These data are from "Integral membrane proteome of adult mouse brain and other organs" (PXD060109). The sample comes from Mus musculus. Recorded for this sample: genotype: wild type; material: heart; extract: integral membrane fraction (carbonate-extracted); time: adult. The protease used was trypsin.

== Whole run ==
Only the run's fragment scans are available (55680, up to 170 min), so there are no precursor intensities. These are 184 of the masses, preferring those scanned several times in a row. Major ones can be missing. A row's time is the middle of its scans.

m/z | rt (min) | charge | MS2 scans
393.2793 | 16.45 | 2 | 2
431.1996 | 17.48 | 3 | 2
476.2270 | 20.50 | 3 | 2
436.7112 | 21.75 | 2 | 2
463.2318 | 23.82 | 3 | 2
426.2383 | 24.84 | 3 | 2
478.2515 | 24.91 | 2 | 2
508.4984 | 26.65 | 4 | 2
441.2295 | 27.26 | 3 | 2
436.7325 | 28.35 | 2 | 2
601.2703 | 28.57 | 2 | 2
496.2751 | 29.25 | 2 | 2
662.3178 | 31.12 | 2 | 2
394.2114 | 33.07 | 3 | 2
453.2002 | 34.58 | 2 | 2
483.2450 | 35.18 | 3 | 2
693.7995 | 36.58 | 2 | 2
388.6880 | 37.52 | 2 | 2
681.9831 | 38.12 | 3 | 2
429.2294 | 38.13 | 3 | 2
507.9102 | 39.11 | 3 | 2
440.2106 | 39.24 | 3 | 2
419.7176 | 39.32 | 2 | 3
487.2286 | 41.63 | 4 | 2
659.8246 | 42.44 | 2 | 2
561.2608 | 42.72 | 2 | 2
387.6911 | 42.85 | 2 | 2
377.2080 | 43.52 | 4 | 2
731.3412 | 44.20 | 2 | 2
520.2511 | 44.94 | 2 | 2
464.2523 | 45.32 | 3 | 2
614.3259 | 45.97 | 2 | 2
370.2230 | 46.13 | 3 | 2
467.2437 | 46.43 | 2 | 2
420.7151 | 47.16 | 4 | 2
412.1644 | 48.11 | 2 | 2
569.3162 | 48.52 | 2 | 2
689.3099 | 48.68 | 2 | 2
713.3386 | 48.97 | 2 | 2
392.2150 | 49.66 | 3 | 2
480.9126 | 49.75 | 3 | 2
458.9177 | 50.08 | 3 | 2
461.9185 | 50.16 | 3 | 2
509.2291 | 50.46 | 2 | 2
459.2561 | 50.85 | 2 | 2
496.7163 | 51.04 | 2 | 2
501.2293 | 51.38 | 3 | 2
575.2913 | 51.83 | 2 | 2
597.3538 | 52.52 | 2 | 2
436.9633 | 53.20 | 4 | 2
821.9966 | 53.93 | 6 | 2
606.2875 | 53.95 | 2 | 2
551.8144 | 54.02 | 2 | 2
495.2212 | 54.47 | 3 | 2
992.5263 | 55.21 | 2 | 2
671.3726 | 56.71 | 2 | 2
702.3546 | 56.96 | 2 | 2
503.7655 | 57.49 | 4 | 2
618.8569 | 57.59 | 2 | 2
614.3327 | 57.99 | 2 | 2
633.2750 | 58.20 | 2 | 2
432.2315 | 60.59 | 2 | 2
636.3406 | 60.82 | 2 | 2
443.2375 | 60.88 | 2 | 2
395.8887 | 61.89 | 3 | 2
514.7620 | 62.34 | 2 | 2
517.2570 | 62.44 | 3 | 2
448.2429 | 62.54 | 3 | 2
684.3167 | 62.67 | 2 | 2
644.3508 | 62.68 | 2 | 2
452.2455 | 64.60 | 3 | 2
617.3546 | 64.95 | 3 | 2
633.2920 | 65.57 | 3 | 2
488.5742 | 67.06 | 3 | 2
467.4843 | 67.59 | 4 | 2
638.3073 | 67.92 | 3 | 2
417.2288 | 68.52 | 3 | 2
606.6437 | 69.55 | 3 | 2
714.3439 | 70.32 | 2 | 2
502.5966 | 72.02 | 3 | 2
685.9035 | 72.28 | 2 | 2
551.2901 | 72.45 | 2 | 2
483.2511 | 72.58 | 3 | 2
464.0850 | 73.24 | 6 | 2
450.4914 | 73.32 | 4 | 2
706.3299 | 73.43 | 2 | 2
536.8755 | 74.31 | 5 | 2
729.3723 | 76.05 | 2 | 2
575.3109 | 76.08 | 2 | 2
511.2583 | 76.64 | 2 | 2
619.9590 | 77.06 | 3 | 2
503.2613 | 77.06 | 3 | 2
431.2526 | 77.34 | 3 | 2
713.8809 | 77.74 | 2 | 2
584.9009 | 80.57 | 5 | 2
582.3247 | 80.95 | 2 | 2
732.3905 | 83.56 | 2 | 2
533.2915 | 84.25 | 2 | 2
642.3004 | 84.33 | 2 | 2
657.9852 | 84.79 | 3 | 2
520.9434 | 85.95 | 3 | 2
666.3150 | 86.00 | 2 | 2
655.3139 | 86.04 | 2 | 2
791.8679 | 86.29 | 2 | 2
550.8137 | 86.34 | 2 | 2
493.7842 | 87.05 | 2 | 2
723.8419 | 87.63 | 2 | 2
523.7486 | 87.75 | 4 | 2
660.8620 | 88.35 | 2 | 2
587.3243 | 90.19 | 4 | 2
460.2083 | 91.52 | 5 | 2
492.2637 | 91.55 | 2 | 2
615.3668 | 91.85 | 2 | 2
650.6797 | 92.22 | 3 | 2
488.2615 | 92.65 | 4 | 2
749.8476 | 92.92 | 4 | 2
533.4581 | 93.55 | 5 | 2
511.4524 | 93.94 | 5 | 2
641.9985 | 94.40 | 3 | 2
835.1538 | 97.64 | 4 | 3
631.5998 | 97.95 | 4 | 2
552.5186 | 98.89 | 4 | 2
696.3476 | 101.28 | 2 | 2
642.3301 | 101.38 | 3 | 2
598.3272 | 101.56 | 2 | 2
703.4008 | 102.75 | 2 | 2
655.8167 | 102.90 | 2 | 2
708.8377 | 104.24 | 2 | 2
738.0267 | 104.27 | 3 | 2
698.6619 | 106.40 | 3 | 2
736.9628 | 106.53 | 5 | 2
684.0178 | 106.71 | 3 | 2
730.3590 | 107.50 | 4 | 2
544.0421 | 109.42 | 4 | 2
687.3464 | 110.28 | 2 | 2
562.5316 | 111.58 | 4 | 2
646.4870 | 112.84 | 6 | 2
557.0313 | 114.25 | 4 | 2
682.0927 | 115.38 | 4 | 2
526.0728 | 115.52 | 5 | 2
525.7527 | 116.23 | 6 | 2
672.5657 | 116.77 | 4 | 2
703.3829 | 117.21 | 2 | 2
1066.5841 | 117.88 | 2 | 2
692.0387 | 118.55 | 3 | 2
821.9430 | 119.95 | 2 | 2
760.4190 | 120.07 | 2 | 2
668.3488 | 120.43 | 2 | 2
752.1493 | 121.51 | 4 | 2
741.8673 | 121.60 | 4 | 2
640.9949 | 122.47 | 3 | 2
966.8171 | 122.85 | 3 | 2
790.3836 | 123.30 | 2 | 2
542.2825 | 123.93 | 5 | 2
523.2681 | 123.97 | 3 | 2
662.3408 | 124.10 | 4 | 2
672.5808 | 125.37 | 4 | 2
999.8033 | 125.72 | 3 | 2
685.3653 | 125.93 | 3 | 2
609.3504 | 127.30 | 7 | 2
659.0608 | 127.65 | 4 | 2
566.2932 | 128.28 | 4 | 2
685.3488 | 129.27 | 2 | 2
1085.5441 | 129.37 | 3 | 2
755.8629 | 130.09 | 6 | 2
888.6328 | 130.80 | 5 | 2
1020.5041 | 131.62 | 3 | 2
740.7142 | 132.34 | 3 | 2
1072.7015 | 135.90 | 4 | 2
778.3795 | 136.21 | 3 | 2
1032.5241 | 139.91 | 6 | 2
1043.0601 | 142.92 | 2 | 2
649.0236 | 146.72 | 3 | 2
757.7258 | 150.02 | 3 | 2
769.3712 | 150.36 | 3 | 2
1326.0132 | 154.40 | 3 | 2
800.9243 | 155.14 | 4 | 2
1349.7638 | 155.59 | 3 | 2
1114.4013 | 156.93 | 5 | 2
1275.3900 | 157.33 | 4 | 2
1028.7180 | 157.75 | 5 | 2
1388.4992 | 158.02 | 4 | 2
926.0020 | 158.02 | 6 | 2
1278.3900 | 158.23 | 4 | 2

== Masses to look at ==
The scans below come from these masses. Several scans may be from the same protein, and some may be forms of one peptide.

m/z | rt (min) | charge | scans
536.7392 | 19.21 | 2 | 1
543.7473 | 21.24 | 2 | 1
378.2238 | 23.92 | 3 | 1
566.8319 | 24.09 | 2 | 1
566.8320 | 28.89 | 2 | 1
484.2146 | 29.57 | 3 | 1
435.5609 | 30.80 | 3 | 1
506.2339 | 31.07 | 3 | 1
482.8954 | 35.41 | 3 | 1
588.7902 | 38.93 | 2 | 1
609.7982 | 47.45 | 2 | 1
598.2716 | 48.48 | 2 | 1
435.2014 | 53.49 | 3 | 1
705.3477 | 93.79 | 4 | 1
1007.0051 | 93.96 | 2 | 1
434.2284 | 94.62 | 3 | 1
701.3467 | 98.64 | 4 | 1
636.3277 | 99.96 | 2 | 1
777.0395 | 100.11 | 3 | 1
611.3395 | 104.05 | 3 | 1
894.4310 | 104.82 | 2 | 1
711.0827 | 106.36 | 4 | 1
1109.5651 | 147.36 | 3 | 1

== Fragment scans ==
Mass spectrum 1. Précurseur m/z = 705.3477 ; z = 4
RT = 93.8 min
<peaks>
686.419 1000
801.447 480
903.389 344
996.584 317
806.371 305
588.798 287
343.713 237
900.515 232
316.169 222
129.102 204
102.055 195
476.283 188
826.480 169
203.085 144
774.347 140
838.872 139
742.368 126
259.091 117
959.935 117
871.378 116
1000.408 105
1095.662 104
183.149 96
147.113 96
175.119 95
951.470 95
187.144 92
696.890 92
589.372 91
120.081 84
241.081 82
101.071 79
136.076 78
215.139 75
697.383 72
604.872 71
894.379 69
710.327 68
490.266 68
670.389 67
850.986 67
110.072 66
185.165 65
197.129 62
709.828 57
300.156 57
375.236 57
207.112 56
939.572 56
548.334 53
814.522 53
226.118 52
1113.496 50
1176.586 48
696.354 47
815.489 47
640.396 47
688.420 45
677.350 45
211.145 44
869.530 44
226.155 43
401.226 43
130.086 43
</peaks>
Plausible peptides: {"KM[Oxidation]LTGSGDPKEEEEEELVDPLTTVR": 0.99}
Protein: Cytochrome b-c1 complex subunit 6, mitochondrial (Uqcrh, P99028)
Annotation:
ion	m/z
y1 +R	175.12
y3 +TV	375.24
y4 +T	476.28
y5 +L	589.37
y6 +P	686.42
y6^2	343.71
y7 +D	801.45
y7^2	401.23
y8 +V	900.52
b4	490.27
b8	806.37
b13^2	709.83
b14^2 +E	774.35
b15^2 +E	838.87
b16^2 +E	903.39
b17^2 +L	959.94
b8-CH4SO	742.37
b16-H2O^2	894.38
int(PL-CO)	183.15
int(LT-CO)	187.14
int(LT-H2O)	197.13
int(PL)	211.15
int(LT)	215.14
int(PK)	226.16
int(EE-H2O)	241.08
int(EE)	259.09
immonium E	102.06
b13^2 M+1	710.33
Probable co-eluting peptide: MALVGLGVSHSVLK (2+), giving y1 147.11, b2 203.09, b3 316.17, y6 670.39, y8 826.48, y10 996.58

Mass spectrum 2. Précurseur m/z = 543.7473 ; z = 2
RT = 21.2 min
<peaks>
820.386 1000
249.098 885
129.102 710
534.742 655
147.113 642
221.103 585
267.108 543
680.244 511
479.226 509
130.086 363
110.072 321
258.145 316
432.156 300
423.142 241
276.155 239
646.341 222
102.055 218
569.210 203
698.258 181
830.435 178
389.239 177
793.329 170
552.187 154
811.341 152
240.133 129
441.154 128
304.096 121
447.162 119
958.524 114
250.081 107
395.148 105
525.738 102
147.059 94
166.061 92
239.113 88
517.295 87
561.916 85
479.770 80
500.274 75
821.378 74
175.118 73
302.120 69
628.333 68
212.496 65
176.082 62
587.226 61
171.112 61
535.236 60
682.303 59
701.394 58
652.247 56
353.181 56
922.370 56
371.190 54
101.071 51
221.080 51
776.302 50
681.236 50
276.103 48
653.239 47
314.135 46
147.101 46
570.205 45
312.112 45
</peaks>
Plausible peptides: {"EHC[Propionamide]EQLEK": 0.90}
Protein: Cytochrome b-c1 complex subunit 6, mitochondrial (Uqcrh, P99028)
Annotation:
ion	m/z
y1 +K	147.11
y2 +E	276.16
y3 +L	389.24
y4 +Q	517.30
y5 +E	646.34
y6 +C[Propionamide]	820.39
y7^2 +H	479.23
b2 +EH	267.11
b3 +C[Propionamide]	441.15
b5 +EQ	698.26
b6 +L	811.34
y1-H2O	129.10
y1-NH3	130.09
y2-H2O	258.15
y4-NH3	500.27
y5-H2O	628.33
b2-H2O	249.10
b3-H2O	423.14
b4-H2O	552.19
b5-H2O	680.24
b6-H2O	793.33
b7-H2O	922.37
a1	102.06
a2	239.11
p-H2O^2	534.74
p-NH3^2	535.24
int(C[Propionamide]E-CO)	276.10
int(C[Propionamide]E)	304.10
int(HC[Propionamide])	312.11
int(EQL-H2O)	353.18
int(EQL)	371.19
int(C[Propionamide]EQ)	432.16
int(HC[Propionamide]EQ)	569.21
immonium Q	101.07
immonium H	110.07

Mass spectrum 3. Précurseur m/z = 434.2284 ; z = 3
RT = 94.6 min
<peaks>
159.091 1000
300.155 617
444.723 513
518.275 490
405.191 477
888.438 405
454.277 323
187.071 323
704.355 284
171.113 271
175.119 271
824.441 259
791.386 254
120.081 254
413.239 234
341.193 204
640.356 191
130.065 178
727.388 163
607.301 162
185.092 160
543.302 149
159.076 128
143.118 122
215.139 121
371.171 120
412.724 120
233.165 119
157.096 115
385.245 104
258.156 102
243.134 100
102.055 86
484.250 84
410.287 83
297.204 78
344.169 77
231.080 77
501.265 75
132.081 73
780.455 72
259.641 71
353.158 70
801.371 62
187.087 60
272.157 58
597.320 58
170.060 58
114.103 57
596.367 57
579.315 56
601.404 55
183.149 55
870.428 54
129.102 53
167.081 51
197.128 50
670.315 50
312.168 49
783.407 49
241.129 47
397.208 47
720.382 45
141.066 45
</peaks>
Plausible peptides: unknown

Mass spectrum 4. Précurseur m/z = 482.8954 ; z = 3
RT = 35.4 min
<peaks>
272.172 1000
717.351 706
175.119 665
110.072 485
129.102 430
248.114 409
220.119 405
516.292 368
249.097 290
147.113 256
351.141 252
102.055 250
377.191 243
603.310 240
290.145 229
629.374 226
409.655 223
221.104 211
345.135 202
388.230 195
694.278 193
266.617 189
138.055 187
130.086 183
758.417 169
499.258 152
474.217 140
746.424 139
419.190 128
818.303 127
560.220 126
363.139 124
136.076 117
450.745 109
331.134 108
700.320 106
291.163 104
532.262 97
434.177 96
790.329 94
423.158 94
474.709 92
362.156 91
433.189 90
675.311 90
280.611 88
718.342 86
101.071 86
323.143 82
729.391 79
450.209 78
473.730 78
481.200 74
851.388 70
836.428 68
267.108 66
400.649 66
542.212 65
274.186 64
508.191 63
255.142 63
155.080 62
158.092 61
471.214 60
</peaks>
Plausible peptides: not identified

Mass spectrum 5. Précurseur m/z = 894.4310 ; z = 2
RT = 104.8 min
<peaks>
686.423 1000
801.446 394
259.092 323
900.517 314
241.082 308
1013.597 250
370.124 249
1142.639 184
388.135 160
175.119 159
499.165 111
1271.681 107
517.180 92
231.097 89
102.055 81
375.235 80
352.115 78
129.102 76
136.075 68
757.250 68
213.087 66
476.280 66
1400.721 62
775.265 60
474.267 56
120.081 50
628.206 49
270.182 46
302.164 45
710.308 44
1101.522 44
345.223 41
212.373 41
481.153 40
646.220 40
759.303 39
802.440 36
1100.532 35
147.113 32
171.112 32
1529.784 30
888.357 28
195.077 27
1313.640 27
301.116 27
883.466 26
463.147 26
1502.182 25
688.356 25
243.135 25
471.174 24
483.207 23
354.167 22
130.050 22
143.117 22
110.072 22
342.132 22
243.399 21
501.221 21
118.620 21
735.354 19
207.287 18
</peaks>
Against scan 1, this peptide measures about 1030.51 Da lighter. The peaks in common include that scan's y1, y3, y4, y6, y7 and y8.
Plausible peptides: {"EEEEEELVDPLTTVR": 0.99}
Protein: Cytochrome b-c1 complex subunit 6, mitochondrial (Uqcrh, P99028)
Annotation:
ion	m/z
y1 +R	175.12
y3 +TV	375.24
y4 +T	476.28
y6 +PL	686.42
y7 +D	801.45
y8 +V	900.52
y9 +L	1013.60
y10 +E	1142.64
y11 +E	1271.68
y12 +E	1400.72
y13 +E	1529.78
b2 +EE	259.09
b3 +E	388.14
b4 +E	517.18
b5 +E	646.22
b6 +E	775.27
b7 +L	888.36
b2-H2O	241.08
b3-H2O	370.12
b4-H2O	499.17
b5-H2O	628.21
b6-H2O	757.25
a1	102.06
a2	231.10
int(DP)	213.09
int(EL)	243.14
int(EEEL)	501.22

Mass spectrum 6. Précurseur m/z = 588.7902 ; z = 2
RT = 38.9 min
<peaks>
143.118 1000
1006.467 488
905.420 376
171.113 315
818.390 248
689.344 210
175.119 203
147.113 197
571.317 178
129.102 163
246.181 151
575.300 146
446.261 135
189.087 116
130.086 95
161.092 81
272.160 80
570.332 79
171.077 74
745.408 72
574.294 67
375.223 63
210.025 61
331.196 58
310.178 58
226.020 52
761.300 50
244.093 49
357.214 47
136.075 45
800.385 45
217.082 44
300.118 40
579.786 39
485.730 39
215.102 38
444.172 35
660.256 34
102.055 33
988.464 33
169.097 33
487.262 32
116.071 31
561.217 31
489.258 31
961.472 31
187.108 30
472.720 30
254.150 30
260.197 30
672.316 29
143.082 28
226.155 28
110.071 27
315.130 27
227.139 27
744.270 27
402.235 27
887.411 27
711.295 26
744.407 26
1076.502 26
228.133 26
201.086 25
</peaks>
Plausible peptides: {"GITSENEAEVK": 0.99}
Protein: Wolframin (Wfs1, P56695)
Annotation:
ion	m/z
y1 +K	147.11
y2 +V	246.18
y3 +E	375.22
y4 +A	446.26
y5 +E	575.30
y6 +N	689.34
y7 +E	818.39
y8 +S	905.42
y9 +T	1006.47
b2 +GI	171.11
b3 +T	272.16
y1-H2O	129.10
y1-NH3	130.09
y3-H2O	357.21
y6-NH3	672.32
y7-H2O	800.39
y8-H2O	887.41
y9-H2O	988.46
b3-H2O	254.15
a2	143.12
p-H2O^2	579.79
int(TS-CO)	161.09
int(TS-H2O)	171.08
int(TS)	189.09
int(EA)	201.09
int(SE)	217.08
int(EN)	244.09
int(NEA)	315.13
int(ENEA)	444.17
immonium E	102.06

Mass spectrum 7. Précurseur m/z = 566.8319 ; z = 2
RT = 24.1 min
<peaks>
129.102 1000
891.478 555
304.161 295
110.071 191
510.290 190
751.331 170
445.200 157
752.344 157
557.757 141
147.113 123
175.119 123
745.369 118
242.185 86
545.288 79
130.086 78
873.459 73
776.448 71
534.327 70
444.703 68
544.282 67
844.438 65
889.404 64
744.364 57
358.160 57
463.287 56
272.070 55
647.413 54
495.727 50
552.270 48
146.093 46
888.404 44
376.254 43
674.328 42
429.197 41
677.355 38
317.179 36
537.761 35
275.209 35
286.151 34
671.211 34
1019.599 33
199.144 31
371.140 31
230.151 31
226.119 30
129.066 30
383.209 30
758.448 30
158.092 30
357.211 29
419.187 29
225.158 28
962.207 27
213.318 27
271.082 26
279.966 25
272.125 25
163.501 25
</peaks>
Plausible peptides: {"LKDELASTKK": 0.99}
Protein: B-cell receptor-associated protein 31 (Bcap31, Q61335)
Annotation:
ion	m/z
y1 +K	147.11
y2 +K	275.21
y3 +T	376.25
y4 +S	463.29
y5 +A	534.33
y6 +L	647.41
y7 +E	776.45
y8 +D	891.48
y9^2 +K	510.29
b2 +LK	242.19
b3 +D	357.21
y1-H2O	129.10
y1-NH3	130.09
y7-H2O	758.45
y8-H2O	873.46
b2-NH3	225.16
int(DEL)	358.16
int(DELA)	429.20

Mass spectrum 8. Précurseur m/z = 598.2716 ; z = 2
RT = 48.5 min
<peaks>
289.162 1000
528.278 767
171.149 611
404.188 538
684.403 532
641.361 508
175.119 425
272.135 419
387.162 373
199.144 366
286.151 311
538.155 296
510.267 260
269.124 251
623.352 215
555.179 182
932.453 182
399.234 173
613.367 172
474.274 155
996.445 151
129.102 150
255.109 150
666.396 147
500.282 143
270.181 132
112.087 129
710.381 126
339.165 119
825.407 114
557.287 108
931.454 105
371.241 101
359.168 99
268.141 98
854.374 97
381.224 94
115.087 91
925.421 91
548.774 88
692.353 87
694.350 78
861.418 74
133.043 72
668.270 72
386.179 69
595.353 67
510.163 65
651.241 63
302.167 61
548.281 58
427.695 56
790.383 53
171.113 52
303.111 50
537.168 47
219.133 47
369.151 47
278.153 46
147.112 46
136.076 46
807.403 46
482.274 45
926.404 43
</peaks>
Plausible peptides: {"ERLELC[Trioxidation]DNR": 0.90}
Protein: Cytochrome b-c1 complex subunit 6, mitochondrial (Uqcrh, P99028)
Annotation:
ion	m/z
y1 +R	175.12
y2 +N	289.16
y3 +D	404.19
y4 +C[Trioxidation]	555.18
y5 +L	668.27
b2 +ER	286.15
b3 +L	399.23
b4 +E	528.28
b5 +L	641.36
y2-NH3	272.14
y3-H2O	386.18
y3-NH3	387.16
y4-H2O	537.17
y4-NH3	538.16
y5-NH3	651.24
b2-H2O	268.14
b2-NH3	269.12
b3-H2O	381.22
b4-H2O	510.27
b5-H2O	623.35
a3	371.24
a4	500.28
a5	613.37
immonium R-NH3	112.09

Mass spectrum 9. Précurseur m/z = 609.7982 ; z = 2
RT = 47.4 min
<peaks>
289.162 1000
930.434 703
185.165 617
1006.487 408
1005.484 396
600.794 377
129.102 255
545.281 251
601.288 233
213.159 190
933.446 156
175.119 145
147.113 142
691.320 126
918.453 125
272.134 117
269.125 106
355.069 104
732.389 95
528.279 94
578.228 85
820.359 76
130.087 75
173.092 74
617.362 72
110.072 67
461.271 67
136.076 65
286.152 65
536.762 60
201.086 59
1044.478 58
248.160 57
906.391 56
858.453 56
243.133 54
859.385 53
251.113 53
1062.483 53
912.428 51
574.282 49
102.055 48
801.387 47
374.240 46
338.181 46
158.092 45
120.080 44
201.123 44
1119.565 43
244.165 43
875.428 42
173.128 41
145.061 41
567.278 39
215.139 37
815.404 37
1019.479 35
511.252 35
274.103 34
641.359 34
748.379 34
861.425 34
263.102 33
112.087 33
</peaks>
Against scan 8, the neutral mass is about 23.05 Da heavier. Shared peaks include scan 8's b2, b4, b5, y1 and y2. Shifted by that mass: that scan's y4 to 578.23, y5 to 691.32.
Plausible peptides: {"ERLELC[Propionamide]DNR": 0.90}
Protein: Cytochrome b-c1 complex subunit 6, mitochondrial (Uqcrh, P99028)
Annotation:
ion	m/z
y1 +R	175.12
y2 +N	289.16
y4 +C[Propionamide]D	578.23
y5 +L	691.32
y6 +E	820.36
y7 +L	933.45
y8^2 +R	545.28
b2 +ER	286.15
b4 +LE	528.28
b5 +L	641.36
b6 +C[Propionamide]	815.40
b7 +D	930.43
b8 +N	1044.48
y1-NH3	158.09
y2-NH3	272.13
y8-NH3^2	536.76
b2-NH3	269.13
b4-NH3	511.25
b7-H2O	912.43
a1	102.06
p-H2O^2	600.79
p-NH3^2	601.29
int(LE-CO)	215.14
int(LE)	243.13
immonium R-NH3	112.09

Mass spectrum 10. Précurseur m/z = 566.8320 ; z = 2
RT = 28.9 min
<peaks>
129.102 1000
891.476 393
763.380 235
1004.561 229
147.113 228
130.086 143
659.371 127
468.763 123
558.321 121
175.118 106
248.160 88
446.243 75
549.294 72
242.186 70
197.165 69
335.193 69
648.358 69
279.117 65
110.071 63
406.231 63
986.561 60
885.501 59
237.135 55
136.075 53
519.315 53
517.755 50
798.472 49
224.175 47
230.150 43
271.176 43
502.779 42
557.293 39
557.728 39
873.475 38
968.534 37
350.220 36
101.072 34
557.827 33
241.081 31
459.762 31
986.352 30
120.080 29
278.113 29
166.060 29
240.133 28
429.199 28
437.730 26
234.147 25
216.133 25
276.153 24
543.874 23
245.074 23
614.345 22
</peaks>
Plausible peptides: {"KLKDELASTK": 0.99}
Protein: B-cell receptor-associated protein 31 (Bcap31, Q61335)
Annotation:
ion	m/z
y1 +K	147.11
y2 +T	248.16
y3 +S	335.19
y4 +A	406.23
y5 +L	519.32
y6 +E	648.36
y7 +D	763.38
y8 +K	891.48
y8^2	446.24
y9 +L	1004.56
y9^2	502.78
b2 +KL	242.19
b5 +KDE	614.35
b7 +LA	798.47
b8 +S	885.50
b9 +T	986.56
y1-H2O	129.10
y1-NH3	130.09
y2-H2O	230.15
y8-H2O	873.48
y8-NH3^2	437.73
b2-H2O	224.18
b9-H2O	968.53
p-H2O^2	557.83
p-NH3^2	558.32
int(DE)	245.07
int(DELA)	429.20

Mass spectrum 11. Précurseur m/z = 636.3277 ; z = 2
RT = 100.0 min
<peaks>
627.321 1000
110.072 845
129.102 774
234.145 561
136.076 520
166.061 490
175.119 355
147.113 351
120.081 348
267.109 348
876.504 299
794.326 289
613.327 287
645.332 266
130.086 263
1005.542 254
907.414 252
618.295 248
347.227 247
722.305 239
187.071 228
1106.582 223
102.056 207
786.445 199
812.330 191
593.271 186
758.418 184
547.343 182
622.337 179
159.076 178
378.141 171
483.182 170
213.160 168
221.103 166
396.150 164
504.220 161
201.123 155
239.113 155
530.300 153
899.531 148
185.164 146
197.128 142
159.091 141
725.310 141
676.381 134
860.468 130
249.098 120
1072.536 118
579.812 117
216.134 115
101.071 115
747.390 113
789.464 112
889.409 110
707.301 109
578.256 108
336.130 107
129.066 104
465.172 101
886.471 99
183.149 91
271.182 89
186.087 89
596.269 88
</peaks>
Plausible peptides: {"[Formyl]-HTESLESLLSK": 0.90}
Protein: Cytoskeleton-associated protein 4 (Ckap4, Q8BMK4)
Annotation:
ion	m/z
y1 +K	147.11
y2 +S	234.15
y3 +L	347.23
y5 +SL	547.34
y6 +E	676.38
y7 +L	789.46
y8 +S	876.50
y9 +E	1005.54
y10 +T	1106.58
b1 +[Formyl]-H	166.06
b2 +T	267.11
b3 +E	396.15
b4 +S	483.18
b5 +L	596.27
b6 +E	725.31
b7 +S	812.33
y1-H2O	129.10
y1-NH3	130.09
y2-H2O	216.13
b2-H2O	249.10
b3-H2O	378.14
b4-H2O	465.17
b5-H2O	578.26
b6-H2O	707.30
b7-H2O	794.33
b8-H2O	907.41
a2	239.11
p-H2O^2	627.32
int(SL)	201.12
immonium E	102.06
immonium H	110.07

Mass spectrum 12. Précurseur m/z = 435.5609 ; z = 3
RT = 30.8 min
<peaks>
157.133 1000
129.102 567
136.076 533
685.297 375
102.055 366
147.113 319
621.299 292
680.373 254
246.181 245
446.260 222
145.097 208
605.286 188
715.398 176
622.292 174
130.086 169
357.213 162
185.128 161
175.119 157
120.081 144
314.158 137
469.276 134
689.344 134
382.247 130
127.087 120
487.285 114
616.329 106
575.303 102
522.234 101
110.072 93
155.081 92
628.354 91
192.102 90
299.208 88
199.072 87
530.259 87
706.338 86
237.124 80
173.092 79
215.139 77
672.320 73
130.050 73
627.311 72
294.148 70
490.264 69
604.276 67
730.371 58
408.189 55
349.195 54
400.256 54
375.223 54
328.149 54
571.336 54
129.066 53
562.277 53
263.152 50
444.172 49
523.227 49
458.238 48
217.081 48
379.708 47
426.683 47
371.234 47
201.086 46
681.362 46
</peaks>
Against scan 6, this peptide measures about 128.10 Da heavier. Shared peaks include that scan's y1, y2, y3, y4, y5 and y6. Shifted by that mass: scan 6's b2 to 299.21 (b3 here), b3 to 400.26 (b4 here).
Plausible peptides: {"KGITSENEAEVK": 0.99}
Protein: Wolframin (Wfs1, P56695)
Annotation:
ion	m/z
y1 +K	147.11
y2 +V	246.18
y3 +E	375.22
y4 +A	446.26
y5 +E	575.30
y6 +N	689.34
b3 +KGI	299.21
b4 +T	400.26
b5 +S	487.29
b6 +E	616.33
b7 +N	730.37
y1-H2O	129.10
y1-NH3	130.09
y3-H2O	357.21
y6-NH3	672.32
b4-H2O	382.25
b5-H2O	469.28
int(ENEA)	444.17
immonium E	102.06

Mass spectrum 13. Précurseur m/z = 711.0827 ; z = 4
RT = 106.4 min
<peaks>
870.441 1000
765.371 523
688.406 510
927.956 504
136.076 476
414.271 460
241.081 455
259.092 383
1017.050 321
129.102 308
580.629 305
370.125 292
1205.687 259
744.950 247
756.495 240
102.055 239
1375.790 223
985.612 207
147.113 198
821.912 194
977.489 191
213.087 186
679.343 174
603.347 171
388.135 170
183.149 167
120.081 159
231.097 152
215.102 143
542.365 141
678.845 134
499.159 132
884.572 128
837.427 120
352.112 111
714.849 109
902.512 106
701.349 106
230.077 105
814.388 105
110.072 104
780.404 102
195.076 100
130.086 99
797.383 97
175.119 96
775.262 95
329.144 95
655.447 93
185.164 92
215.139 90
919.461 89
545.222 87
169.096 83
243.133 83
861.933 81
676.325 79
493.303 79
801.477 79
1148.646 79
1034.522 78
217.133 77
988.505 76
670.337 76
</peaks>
Relative to scan 5, the neutral mass is about 1053.45 Da heavier. The peaks in common include that scan's b2, b3 and b6.
Plausible peptides: {"EEEEEELVDPLTTVREHC[Carbamidomethyl]EQLEK": 0.90}
Protein: Cytochrome b-c1 complex subunit 6, mitochondrial (Uqcrh, P99028)
Annotation:
ion	m/z
y1 +K	147.11
y11^2	714.85
y12^2 +T	765.37
y13^2 +L	821.91
y14^2 +P	870.44
y14^3	580.63
y15^2 +D	927.96
y16^2 +V	977.49
b2 +EE	259.09
b3 +E	388.14
b6 +EEE	775.26
y1-H2O	129.10
y1-NH3	130.09
y14-NH3^2	861.93
b2-H2O	241.08
b3-H2O	370.13
a1	102.06
a2	231.10
int(DP)	213.09
int(VD)	215.10
int(LT)	215.14
int(EL)	243.13
immonium H	110.07

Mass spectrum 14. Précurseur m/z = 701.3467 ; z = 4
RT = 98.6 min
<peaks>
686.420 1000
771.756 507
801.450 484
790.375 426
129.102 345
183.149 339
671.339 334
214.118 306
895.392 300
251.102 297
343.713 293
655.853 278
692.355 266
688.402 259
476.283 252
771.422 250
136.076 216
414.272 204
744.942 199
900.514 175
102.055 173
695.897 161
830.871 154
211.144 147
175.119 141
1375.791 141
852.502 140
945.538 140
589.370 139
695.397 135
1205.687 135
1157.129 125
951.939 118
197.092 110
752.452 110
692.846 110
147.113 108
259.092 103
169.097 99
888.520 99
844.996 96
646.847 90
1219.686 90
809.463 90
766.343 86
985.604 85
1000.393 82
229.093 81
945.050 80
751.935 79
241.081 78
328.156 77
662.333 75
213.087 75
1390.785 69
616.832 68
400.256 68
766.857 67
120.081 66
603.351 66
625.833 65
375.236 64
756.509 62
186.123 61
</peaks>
Compared with scan 1, the neutral mass is about 16.00 Da lighter. Shared peaks include scan 1's y1, y3, y4, y5, y6, y6^2, y7 and y8. Moved by the same mass, divided by the ion's charge: that scan's b8 to 790.38, b14^2 to 766.34, b15^2 to 830.87, b16^2 to 895.39, b17^2 to 951.94.
Plausible peptides: {"KMLTGSGDPKEEEEEELVDPLTTVR": 0.90}
Protein: Cytochrome b-c1 complex subunit 6, mitochondrial (Uqcrh, P99028)
Annotation:
ion	m/z
y1 +R	175.12
y3 +TV	375.24
y4 +T	476.28
y5 +L	589.37
y6 +P	686.42
y6^2	343.71
y7 +D	801.45
y8 +V	900.51
b8	790.38
b14^2	766.34
b15^2 +E	830.87
b16^2 +E	895.39
b17^2 +L	951.94
y12-NH3^2	692.36
immonium E	102.06

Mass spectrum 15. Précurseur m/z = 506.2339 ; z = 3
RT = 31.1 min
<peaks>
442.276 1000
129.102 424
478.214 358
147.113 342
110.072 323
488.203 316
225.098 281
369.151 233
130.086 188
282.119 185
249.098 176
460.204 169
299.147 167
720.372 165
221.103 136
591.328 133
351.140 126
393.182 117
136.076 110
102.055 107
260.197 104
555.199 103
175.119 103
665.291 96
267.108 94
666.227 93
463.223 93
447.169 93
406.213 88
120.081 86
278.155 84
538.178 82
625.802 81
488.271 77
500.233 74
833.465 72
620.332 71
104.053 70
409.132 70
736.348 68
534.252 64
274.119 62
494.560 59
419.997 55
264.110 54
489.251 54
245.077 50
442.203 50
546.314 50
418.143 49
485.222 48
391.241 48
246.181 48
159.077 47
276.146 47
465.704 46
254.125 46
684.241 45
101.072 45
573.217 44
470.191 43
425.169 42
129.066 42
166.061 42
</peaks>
Plausible peptides: {"EHC[Carbamidomethyl]EQLEK[Carbamidomethyl]C[Carbamidomethyl]VK": 0.75}
Protein: Cytochrome b-c1 complex subunit 6, mitochondrial (Uqcrh, P99028), if the peptide is right
Annotation:
ion	m/z
y1 +K	147.11
y2 +V	246.18
y3 +C[Carbamidomethyl]	406.21
y4 +K[Carbamidomethyl]	591.33
y5 +E	720.37
y9^2	625.80
y10^3 +H	463.22
b2 +EH	267.11
b5 +C[Carbamidomethyl]EQ	684.24
y1-H2O	129.10
y1-NH3	130.09
b2-H2O	249.10
b3-H2O	409.13
b5-H2O	666.23
a1	102.06
p-H2O^3	500.23
int(HC[Carbamidomethyl]EQ)	555.20
immonium Q	101.07
immonium H	110.07

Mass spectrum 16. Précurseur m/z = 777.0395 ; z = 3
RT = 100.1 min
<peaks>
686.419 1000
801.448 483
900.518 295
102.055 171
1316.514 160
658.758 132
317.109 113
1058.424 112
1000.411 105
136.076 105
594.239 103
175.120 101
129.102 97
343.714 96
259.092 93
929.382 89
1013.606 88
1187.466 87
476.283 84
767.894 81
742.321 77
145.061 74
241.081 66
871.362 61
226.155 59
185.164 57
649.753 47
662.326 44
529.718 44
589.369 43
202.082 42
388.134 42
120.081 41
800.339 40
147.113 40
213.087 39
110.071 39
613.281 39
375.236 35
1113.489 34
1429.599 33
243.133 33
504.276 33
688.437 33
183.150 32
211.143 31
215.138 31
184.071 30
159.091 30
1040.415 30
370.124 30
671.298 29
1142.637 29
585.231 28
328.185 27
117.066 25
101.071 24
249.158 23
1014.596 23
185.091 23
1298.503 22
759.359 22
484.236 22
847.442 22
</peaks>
Relative to scan 14, the neutral mass is about 473.26 Da lighter. Recurring here: that scan's y1, y3, y4, y5, y6, y6^2, y7 and y8. Moved by the same mass, divided by the ion's charge: that scan's b8 to 317.11 (b4 here), b14^2 to 529.72 (b10^2 here), b15^2 to 594.24 (b11^2 here), b16^2 to 658.76 (b12^2 here).
Plausible peptides: {"GSGDPKEEEEEELVDPLTTVR": 0.99}
Protein: Cytochrome b-c1 complex subunit 6, mitochondrial (Uqcrh, P99028)
Annotation:
ion	m/z
y1 +R	175.12
y3 +TV	375.24
y4 +T	476.28
y5 +L	589.37
y6 +P	686.42
y6^2	343.71
y7 +D	801.45
y8 +V	900.52
y9 +L	1013.61
y10 +E	1142.64
b2 +GS	145.06
b3 +G	202.08
b4 +D	317.11
b7 +PKE	671.30
b8 +E	800.34
b9 +E	929.38
b10 +E	1058.42
b10^2	529.72
b11 +E	1187.47
b11^2	594.24
b12 +E	1316.51
b12^2	658.76
b13 +L	1429.60
b3-H2O	184.07
b10-H2O	1040.42
b11-H2O^2	585.23
b12-H2O	1298.50
b12-H2O^2	649.75
a2	117.07
int(PL-CO)	183.15
int(DP-CO)	185.09
int(PL)	211.14
int(DP)	213.09
int(LT)	215.14
int(PK)	226.16
int(EE-H2O)	241.08
int(EL)	243.13
int(EE)	259.09
int(LVD)	328.19
int(EEE-H2O)	370.12
int(EEE)	388.13
int(PKEEE)	613.28
int(PKEEEE)	742.32
immonium E	102.06

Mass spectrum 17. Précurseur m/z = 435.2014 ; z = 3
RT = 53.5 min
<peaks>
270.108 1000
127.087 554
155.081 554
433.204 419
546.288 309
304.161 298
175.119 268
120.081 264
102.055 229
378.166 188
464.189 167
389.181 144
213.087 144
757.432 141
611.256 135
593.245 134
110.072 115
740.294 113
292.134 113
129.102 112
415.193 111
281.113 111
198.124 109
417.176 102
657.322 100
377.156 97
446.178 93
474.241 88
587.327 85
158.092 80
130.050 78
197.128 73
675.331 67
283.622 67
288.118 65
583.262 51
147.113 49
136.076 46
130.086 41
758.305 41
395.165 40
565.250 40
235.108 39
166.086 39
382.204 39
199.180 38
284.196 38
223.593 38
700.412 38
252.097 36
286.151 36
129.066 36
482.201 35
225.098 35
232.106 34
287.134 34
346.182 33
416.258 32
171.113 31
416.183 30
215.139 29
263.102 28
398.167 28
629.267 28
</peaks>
Plausible peptides: {"EQHSFELEER": 0.99}
Protein: Atlastin-3 (Atl3, Q91YH5)
Annotation:
ion	m/z
y1 +R	175.12
y2 +E	304.16
y3 +E	433.20
y4 +L	546.29
y5 +E	675.33
b3 +EQH	395.17
b4 +S	482.20
b5 +F	629.27
b6 +E	758.31
b9^2 +LEE	565.25
y1-NH3	158.09
y2-H2O	286.15
y2-NH3	287.13
y3-H2O	415.19
y3-NH3	416.18
y5-H2O	657.32
b3-H2O	377.16
b4-H2O	464.19
b5-H2O	611.26
b6-H2O	740.29
a1	102.06
immonium H	110.07
immonium F	120.08
Probable co-eluting peptide: IGLIQGNR (2+), giving b2 171.11, b3 284.20, y3 346.18, y4 474.24, y5 587.33, y6 700.41, y7 757.43

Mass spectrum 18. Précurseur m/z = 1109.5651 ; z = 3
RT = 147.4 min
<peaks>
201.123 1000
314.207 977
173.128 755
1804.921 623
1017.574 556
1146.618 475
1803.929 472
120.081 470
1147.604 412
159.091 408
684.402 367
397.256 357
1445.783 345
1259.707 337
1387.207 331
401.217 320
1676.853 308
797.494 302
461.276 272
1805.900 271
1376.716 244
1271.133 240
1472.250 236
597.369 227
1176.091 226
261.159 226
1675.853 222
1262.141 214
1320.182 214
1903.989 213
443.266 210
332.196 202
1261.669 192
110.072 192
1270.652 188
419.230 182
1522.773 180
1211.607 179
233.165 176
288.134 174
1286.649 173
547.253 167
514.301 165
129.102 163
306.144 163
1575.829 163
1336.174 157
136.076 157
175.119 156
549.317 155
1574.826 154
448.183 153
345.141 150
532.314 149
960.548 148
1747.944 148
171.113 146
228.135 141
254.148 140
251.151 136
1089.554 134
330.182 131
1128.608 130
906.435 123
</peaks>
Plausible peptides: {"SIIFASWTAGDFGAVGATEWLEGYLSSLHLK": 0.99}
Protein: Transferrin receptor protein 1 (Tfrc, Q62351)
Annotation:
ion	m/z
y3 +HLK	397.26
y5 +SL	597.37
y6 +S	684.40
y7 +L	797.49
y8 +Y	960.55
y9 +G	1017.57
y10 +E	1146.62
y11 +L	1259.71
y12 +W	1445.78
y13 +E	1574.83
y14 +T	1675.85
y16 +GA	1803.93
y20^2	1089.55
b2 +SI	201.12
b3 +I	314.21
b4 +F	461.28
b5 +A	532.31
y1-H2O	129.10
y10-H2O	1128.61
b4-H2O	443.27
b5-H2O	514.30
a2	173.13
int(AV)	171.11
int(GAV)	228.14
int(IF-CO)	233.17
int(LH)	251.15
int(IF)	261.16
int(WT)	288.13
int(FAS)	306.14
int(IFA)	332.20
int(TAGD)	345.14
int(IFAS)	419.23
immonium H	110.07
immonium F	120.08
immonium Y	136.08
immonium W	159.09
y13 M+1	1575.83
y14 M+1	1676.85
y16 M+1	1804.92

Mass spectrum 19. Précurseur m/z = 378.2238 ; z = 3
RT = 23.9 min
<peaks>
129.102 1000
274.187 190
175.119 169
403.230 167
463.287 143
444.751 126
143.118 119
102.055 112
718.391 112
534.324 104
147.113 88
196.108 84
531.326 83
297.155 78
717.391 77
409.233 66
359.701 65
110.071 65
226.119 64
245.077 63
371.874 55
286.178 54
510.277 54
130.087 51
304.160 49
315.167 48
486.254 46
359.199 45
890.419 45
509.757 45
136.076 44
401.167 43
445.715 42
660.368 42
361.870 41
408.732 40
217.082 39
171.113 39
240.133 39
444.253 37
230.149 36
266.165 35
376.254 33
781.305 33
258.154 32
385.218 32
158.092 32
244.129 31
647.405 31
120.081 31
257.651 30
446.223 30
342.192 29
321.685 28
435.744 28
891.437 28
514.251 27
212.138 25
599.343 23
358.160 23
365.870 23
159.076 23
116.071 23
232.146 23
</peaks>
The same neutral mass as scan 7, in a different charge state and at about the same time. Recurring here: scan 7's y1, y3, y4, y5 and y6.
Plausible peptides: {"LKDELASTKK": 0.90}
Protein: B-cell receptor-associated protein 31 (Bcap31, Q61335)
Annotation:
ion	m/z
y1 +K	147.11
y3 +TK	376.25
y4 +S	463.29
y4^2	232.15
y5 +A	534.32
y6 +L	647.41
b4	486.25
b5 +L	599.34
y1-H2O	129.10
y1-NH3	130.09
immonium E	102.06

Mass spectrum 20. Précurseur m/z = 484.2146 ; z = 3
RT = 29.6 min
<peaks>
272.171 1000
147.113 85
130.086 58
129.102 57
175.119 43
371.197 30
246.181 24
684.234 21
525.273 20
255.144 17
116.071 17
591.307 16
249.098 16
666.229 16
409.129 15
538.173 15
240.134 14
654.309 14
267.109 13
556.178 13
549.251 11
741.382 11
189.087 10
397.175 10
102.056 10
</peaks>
Plausible peptides: {"EHC[Carbamidomethyl]EQLEKC[Trioxidation]VK": 0.90}
Protein: Cytochrome b-c1 complex subunit 6, mitochondrial (Uqcrh, P99028)
Annotation:
ion	m/z
y1 +K	147.11
y2 +V	246.18
y3 +C[Trioxidation]	397.18
y4 +K	525.27
y5 +E	654.31
b2 +EH	267.11
b4 +C[Carbamidomethyl]E	556.18
b5 +Q	684.23
y1-H2O	129.10
y1-NH3	130.09
b2-H2O	249.10
b3-H2O	409.13
b4-H2O	538.17
b5-H2O	666.23
a1	102.06

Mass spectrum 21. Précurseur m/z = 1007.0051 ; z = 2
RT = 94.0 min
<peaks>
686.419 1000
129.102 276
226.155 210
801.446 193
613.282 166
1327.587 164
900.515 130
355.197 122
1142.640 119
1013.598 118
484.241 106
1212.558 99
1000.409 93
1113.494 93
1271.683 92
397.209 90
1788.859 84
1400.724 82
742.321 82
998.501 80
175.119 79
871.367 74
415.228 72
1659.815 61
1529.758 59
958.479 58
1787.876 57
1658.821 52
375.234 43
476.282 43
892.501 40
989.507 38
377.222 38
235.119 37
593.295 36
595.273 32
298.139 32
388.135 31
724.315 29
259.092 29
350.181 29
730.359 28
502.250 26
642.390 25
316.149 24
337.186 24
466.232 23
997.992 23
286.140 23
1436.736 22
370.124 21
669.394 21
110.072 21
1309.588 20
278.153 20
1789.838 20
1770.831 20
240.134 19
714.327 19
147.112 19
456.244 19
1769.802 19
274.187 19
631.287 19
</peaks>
Compared with scan 5, the neutral mass is about 225.15 Da heavier. The peaks in common include scan 5's y6, y7, y8, y9, y10, y11, y12 and y13. Shifted by that mass: that scan's b2 to 484.24 (b4 here), b3 to 613.28 (b5 here), b4 to 742.32 (b6 here), b5 to 871.37 (b7 here), b6 to 1000.41 (b8 here).
Plausible peptides: {"PKEEEEEELVDPLTTVR": 0.99}
Protein: Cytochrome b-c1 complex subunit 6, mitochondrial (Uqcrh, P99028)
Annotation:
ion	m/z
y1 +R	175.12
y2 +V	274.19
y3 +T	375.23
y4 +T	476.28
y6 +PL	686.42
y7 +D	801.45
y8 +V	900.52
y9 +L	1013.60
y10 +E	1142.64
y11 +E	1271.68
y12 +E	1400.72
y13 +E	1529.76
y14 +E	1658.82
y16^2 +KE	958.48
b2 +PK	226.16
b3 +E	355.20
b4 +E	484.24
b5 +E	613.28
b6 +E	742.32
b7 +E	871.37
b8 +E	1000.41
b9 +L	1113.49
b10 +V	1212.56
b11 +D	1327.59
y6-NH3	669.39
y15-NH3	1770.83
b3-H2O	337.19
b4-H2O	466.23
b5-H2O	595.27
b6-H2O	724.32
b11-H2O	1309.59
a4	456.24
a6	714.33
p-H2O^2	997.99
int(EE)	259.09
int(EEE-H2O)	370.12
int(EEE)	388.14
y14 M+1	1659.82

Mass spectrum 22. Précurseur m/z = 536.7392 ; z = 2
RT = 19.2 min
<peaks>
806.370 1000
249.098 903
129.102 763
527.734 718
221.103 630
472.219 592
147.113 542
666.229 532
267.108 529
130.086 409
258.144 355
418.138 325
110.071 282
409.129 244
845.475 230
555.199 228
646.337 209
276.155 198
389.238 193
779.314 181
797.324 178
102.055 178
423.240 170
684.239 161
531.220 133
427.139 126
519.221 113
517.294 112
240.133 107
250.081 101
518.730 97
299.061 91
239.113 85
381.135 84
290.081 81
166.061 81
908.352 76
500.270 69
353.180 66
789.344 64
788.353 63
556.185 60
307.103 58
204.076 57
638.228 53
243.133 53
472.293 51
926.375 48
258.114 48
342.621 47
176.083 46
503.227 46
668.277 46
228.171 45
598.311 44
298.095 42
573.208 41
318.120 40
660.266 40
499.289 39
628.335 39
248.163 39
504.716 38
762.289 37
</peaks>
Compared with scan 2, the neutral mass is about 14.02 Da lighter. Shared peaks include that scan's b2, y1, y2, y3, y4 and y5. Shifted by that mass, divided by the ion's charge: scan 2's b3 to 427.14, b5 to 684.24, b6 to 797.32, y6 to 806.37, y7^2 to 472.22.
Plausible peptides: {"EHC[Carbamidomethyl]EQLEK": 0.99}
Protein: Cytochrome b-c1 complex subunit 6, mitochondrial (Uqcrh, P99028)
Annotation:
ion	m/z
y1 +K	147.11
y2 +E	276.16
y3 +L	389.24
y4 +Q	517.29
y5 +E	646.34
y6 +C[Carbamidomethyl]	806.37
y7^2 +H	472.22
b2 +EH	267.11
b3 +C[Carbamidomethyl]	427.14
b4 +E	556.19
b5 +Q	684.24
b5^2	342.62
b6 +L	797.32
b7 +E	926.38
y1-H2O	129.10
y1-NH3	130.09
y2-H2O	258.14
y4-H2O	499.29
y4-NH3	500.27
y5-H2O	628.34
y6-H2O	788.35
y6-NH3	789.34
b2-H2O	249.10
b3-H2O	409.13
b5-H2O	666.23
b6-H2O	779.31
b7-H2O	908.35
a1	102.06
a2	239.11
p-H2O^2	527.73
int(LE)	243.13
int(C[Carbamidomethyl]E)	290.08
int(HC[Carbamidomethyl])	298.10
int(C[Carbamidomethyl]EQ)	418.14
int(C[Carbamidomethyl]EQL)	531.22
int(HC[Carbamidomethyl]EQ)	555.20
immonium H	110.07

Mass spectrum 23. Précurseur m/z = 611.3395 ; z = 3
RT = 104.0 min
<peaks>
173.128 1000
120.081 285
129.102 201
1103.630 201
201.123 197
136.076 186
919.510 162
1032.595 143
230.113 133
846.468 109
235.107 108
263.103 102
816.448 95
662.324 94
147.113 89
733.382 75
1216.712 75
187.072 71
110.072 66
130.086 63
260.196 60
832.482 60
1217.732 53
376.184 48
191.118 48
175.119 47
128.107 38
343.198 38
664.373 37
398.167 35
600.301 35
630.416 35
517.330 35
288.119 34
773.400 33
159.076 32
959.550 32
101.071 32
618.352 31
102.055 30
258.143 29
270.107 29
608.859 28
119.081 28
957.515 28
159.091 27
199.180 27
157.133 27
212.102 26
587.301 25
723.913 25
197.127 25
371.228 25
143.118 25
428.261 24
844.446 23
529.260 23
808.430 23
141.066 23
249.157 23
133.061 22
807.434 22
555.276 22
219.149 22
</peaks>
Plausible peptides: {"SLGETQLALSSDLKELK": 0.99}
Protein: Cytoskeleton-associated protein 4 (Ckap4, Q8BMK4)
Annotation:
ion	m/z
y1 +K	147.11
y2 +L	260.20
y4 +KE	517.33
y5 +L	630.42
y7 +SD	832.48
y8 +S	919.51
y9 +L	1032.60
y10 +A	1103.63
y11 +L	1216.71
y11^2	608.86
y15^2	816.45
b2 +SL	201.12
b3 +G	258.14
y1-H2O	129.10
y1-NH3	130.09
y3-H2O	371.23
y12-NH3^2	664.37
y15-H2O^2	807.43
a2	173.13
int(GE-CO)	159.08
int(GE)	187.07
int(TQ-H2O)	212.10
int(TQ)	230.11
int(GET-H2O)	270.11
int(GET)	288.12
int(TQL)	343.20
immonium Q	101.07
immonium E	102.06

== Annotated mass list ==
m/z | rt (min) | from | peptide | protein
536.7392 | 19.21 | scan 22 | EHC[Carbamidomethyl]EQLEK | Uqcrh
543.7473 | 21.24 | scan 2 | EHC[Propionamide]EQLEK | Uqcrh
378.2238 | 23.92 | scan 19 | LKDELASTKK | Bcap31
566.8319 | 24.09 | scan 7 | LKDELASTKK | Bcap31
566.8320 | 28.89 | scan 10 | KLKDELASTK | Bcap31
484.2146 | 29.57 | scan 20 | EHC[Carbamidomethyl]EQLEKC[Trioxidation]VK | Uqcrh
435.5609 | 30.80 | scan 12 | KGITSENEAEVK | Wfs1
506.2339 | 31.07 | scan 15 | EHC[Carbamidomethyl]EQLEK[Carbamidomethyl]C[Carbamidomethyl]VK (uncertain) | Uqcrh, if the peptide is right
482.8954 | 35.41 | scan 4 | unknown | -
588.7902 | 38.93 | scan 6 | GITSENEAEVK | Wfs1
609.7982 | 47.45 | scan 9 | ERLELC[Propionamide]DNR | Uqcrh
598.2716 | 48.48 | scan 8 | ERLELC[Trioxidation]DNR | Uqcrh
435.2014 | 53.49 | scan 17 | EQHSFELEER | Atl3
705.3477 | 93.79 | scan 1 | KM[Oxidation]LTGSGDPKEEEEEELVDPLTTVR | Uqcrh
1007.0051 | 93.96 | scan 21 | PKEEEEEELVDPLTTVR | Uqcrh
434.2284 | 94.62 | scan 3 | unknown | -
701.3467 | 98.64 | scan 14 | KMLTGSGDPKEEEEEELVDPLTTVR | Uqcrh
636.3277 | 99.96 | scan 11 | [Formyl]-HTESLESLLSK | Ckap4
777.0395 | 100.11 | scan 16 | GSGDPKEEEEEELVDPLTTVR | Uqcrh
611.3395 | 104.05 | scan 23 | SLGETQLALSSDLKELK | Ckap4
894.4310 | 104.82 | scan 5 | EEEEEELVDPLTTVR | Uqcrh
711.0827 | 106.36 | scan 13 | EEEEEELVDPLTTVREHC[Carbamidomethyl]EQLEK | Uqcrh
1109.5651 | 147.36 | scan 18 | SIIFASWTAGDFGAVGATEWLEGYLSSLHLK | Tfrc

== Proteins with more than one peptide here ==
- Scans 1, 2, 5, 8, 9, 13, 14, 16, 20, 21 and 22: 8 peptides of Cytochrome b-c1 complex subunit 6, mitochondrial (Uqcrh, P99028). These scans cover residues 8-43 and 46-54 of its 89 residues. Scan 15 may belong here too.
- Scans 6 and 12: 2 peptides of Wolframin (Wfs1, P56695). These scans cover residues 154-165 of its 890 residues.
- Scans 7, 10 and 19: 2 peptides of B-cell receptor-associated protein 31 (Bcap31, Q61335). These scans cover residues 189-199 of its 245 residues.
- Scans 11 and 23: 2 peptides of Cytoskeleton-associated protein 4 (Ckap4, Q8BMK4). These scans cover residues 410-420 and 450-466 of its 575 residues.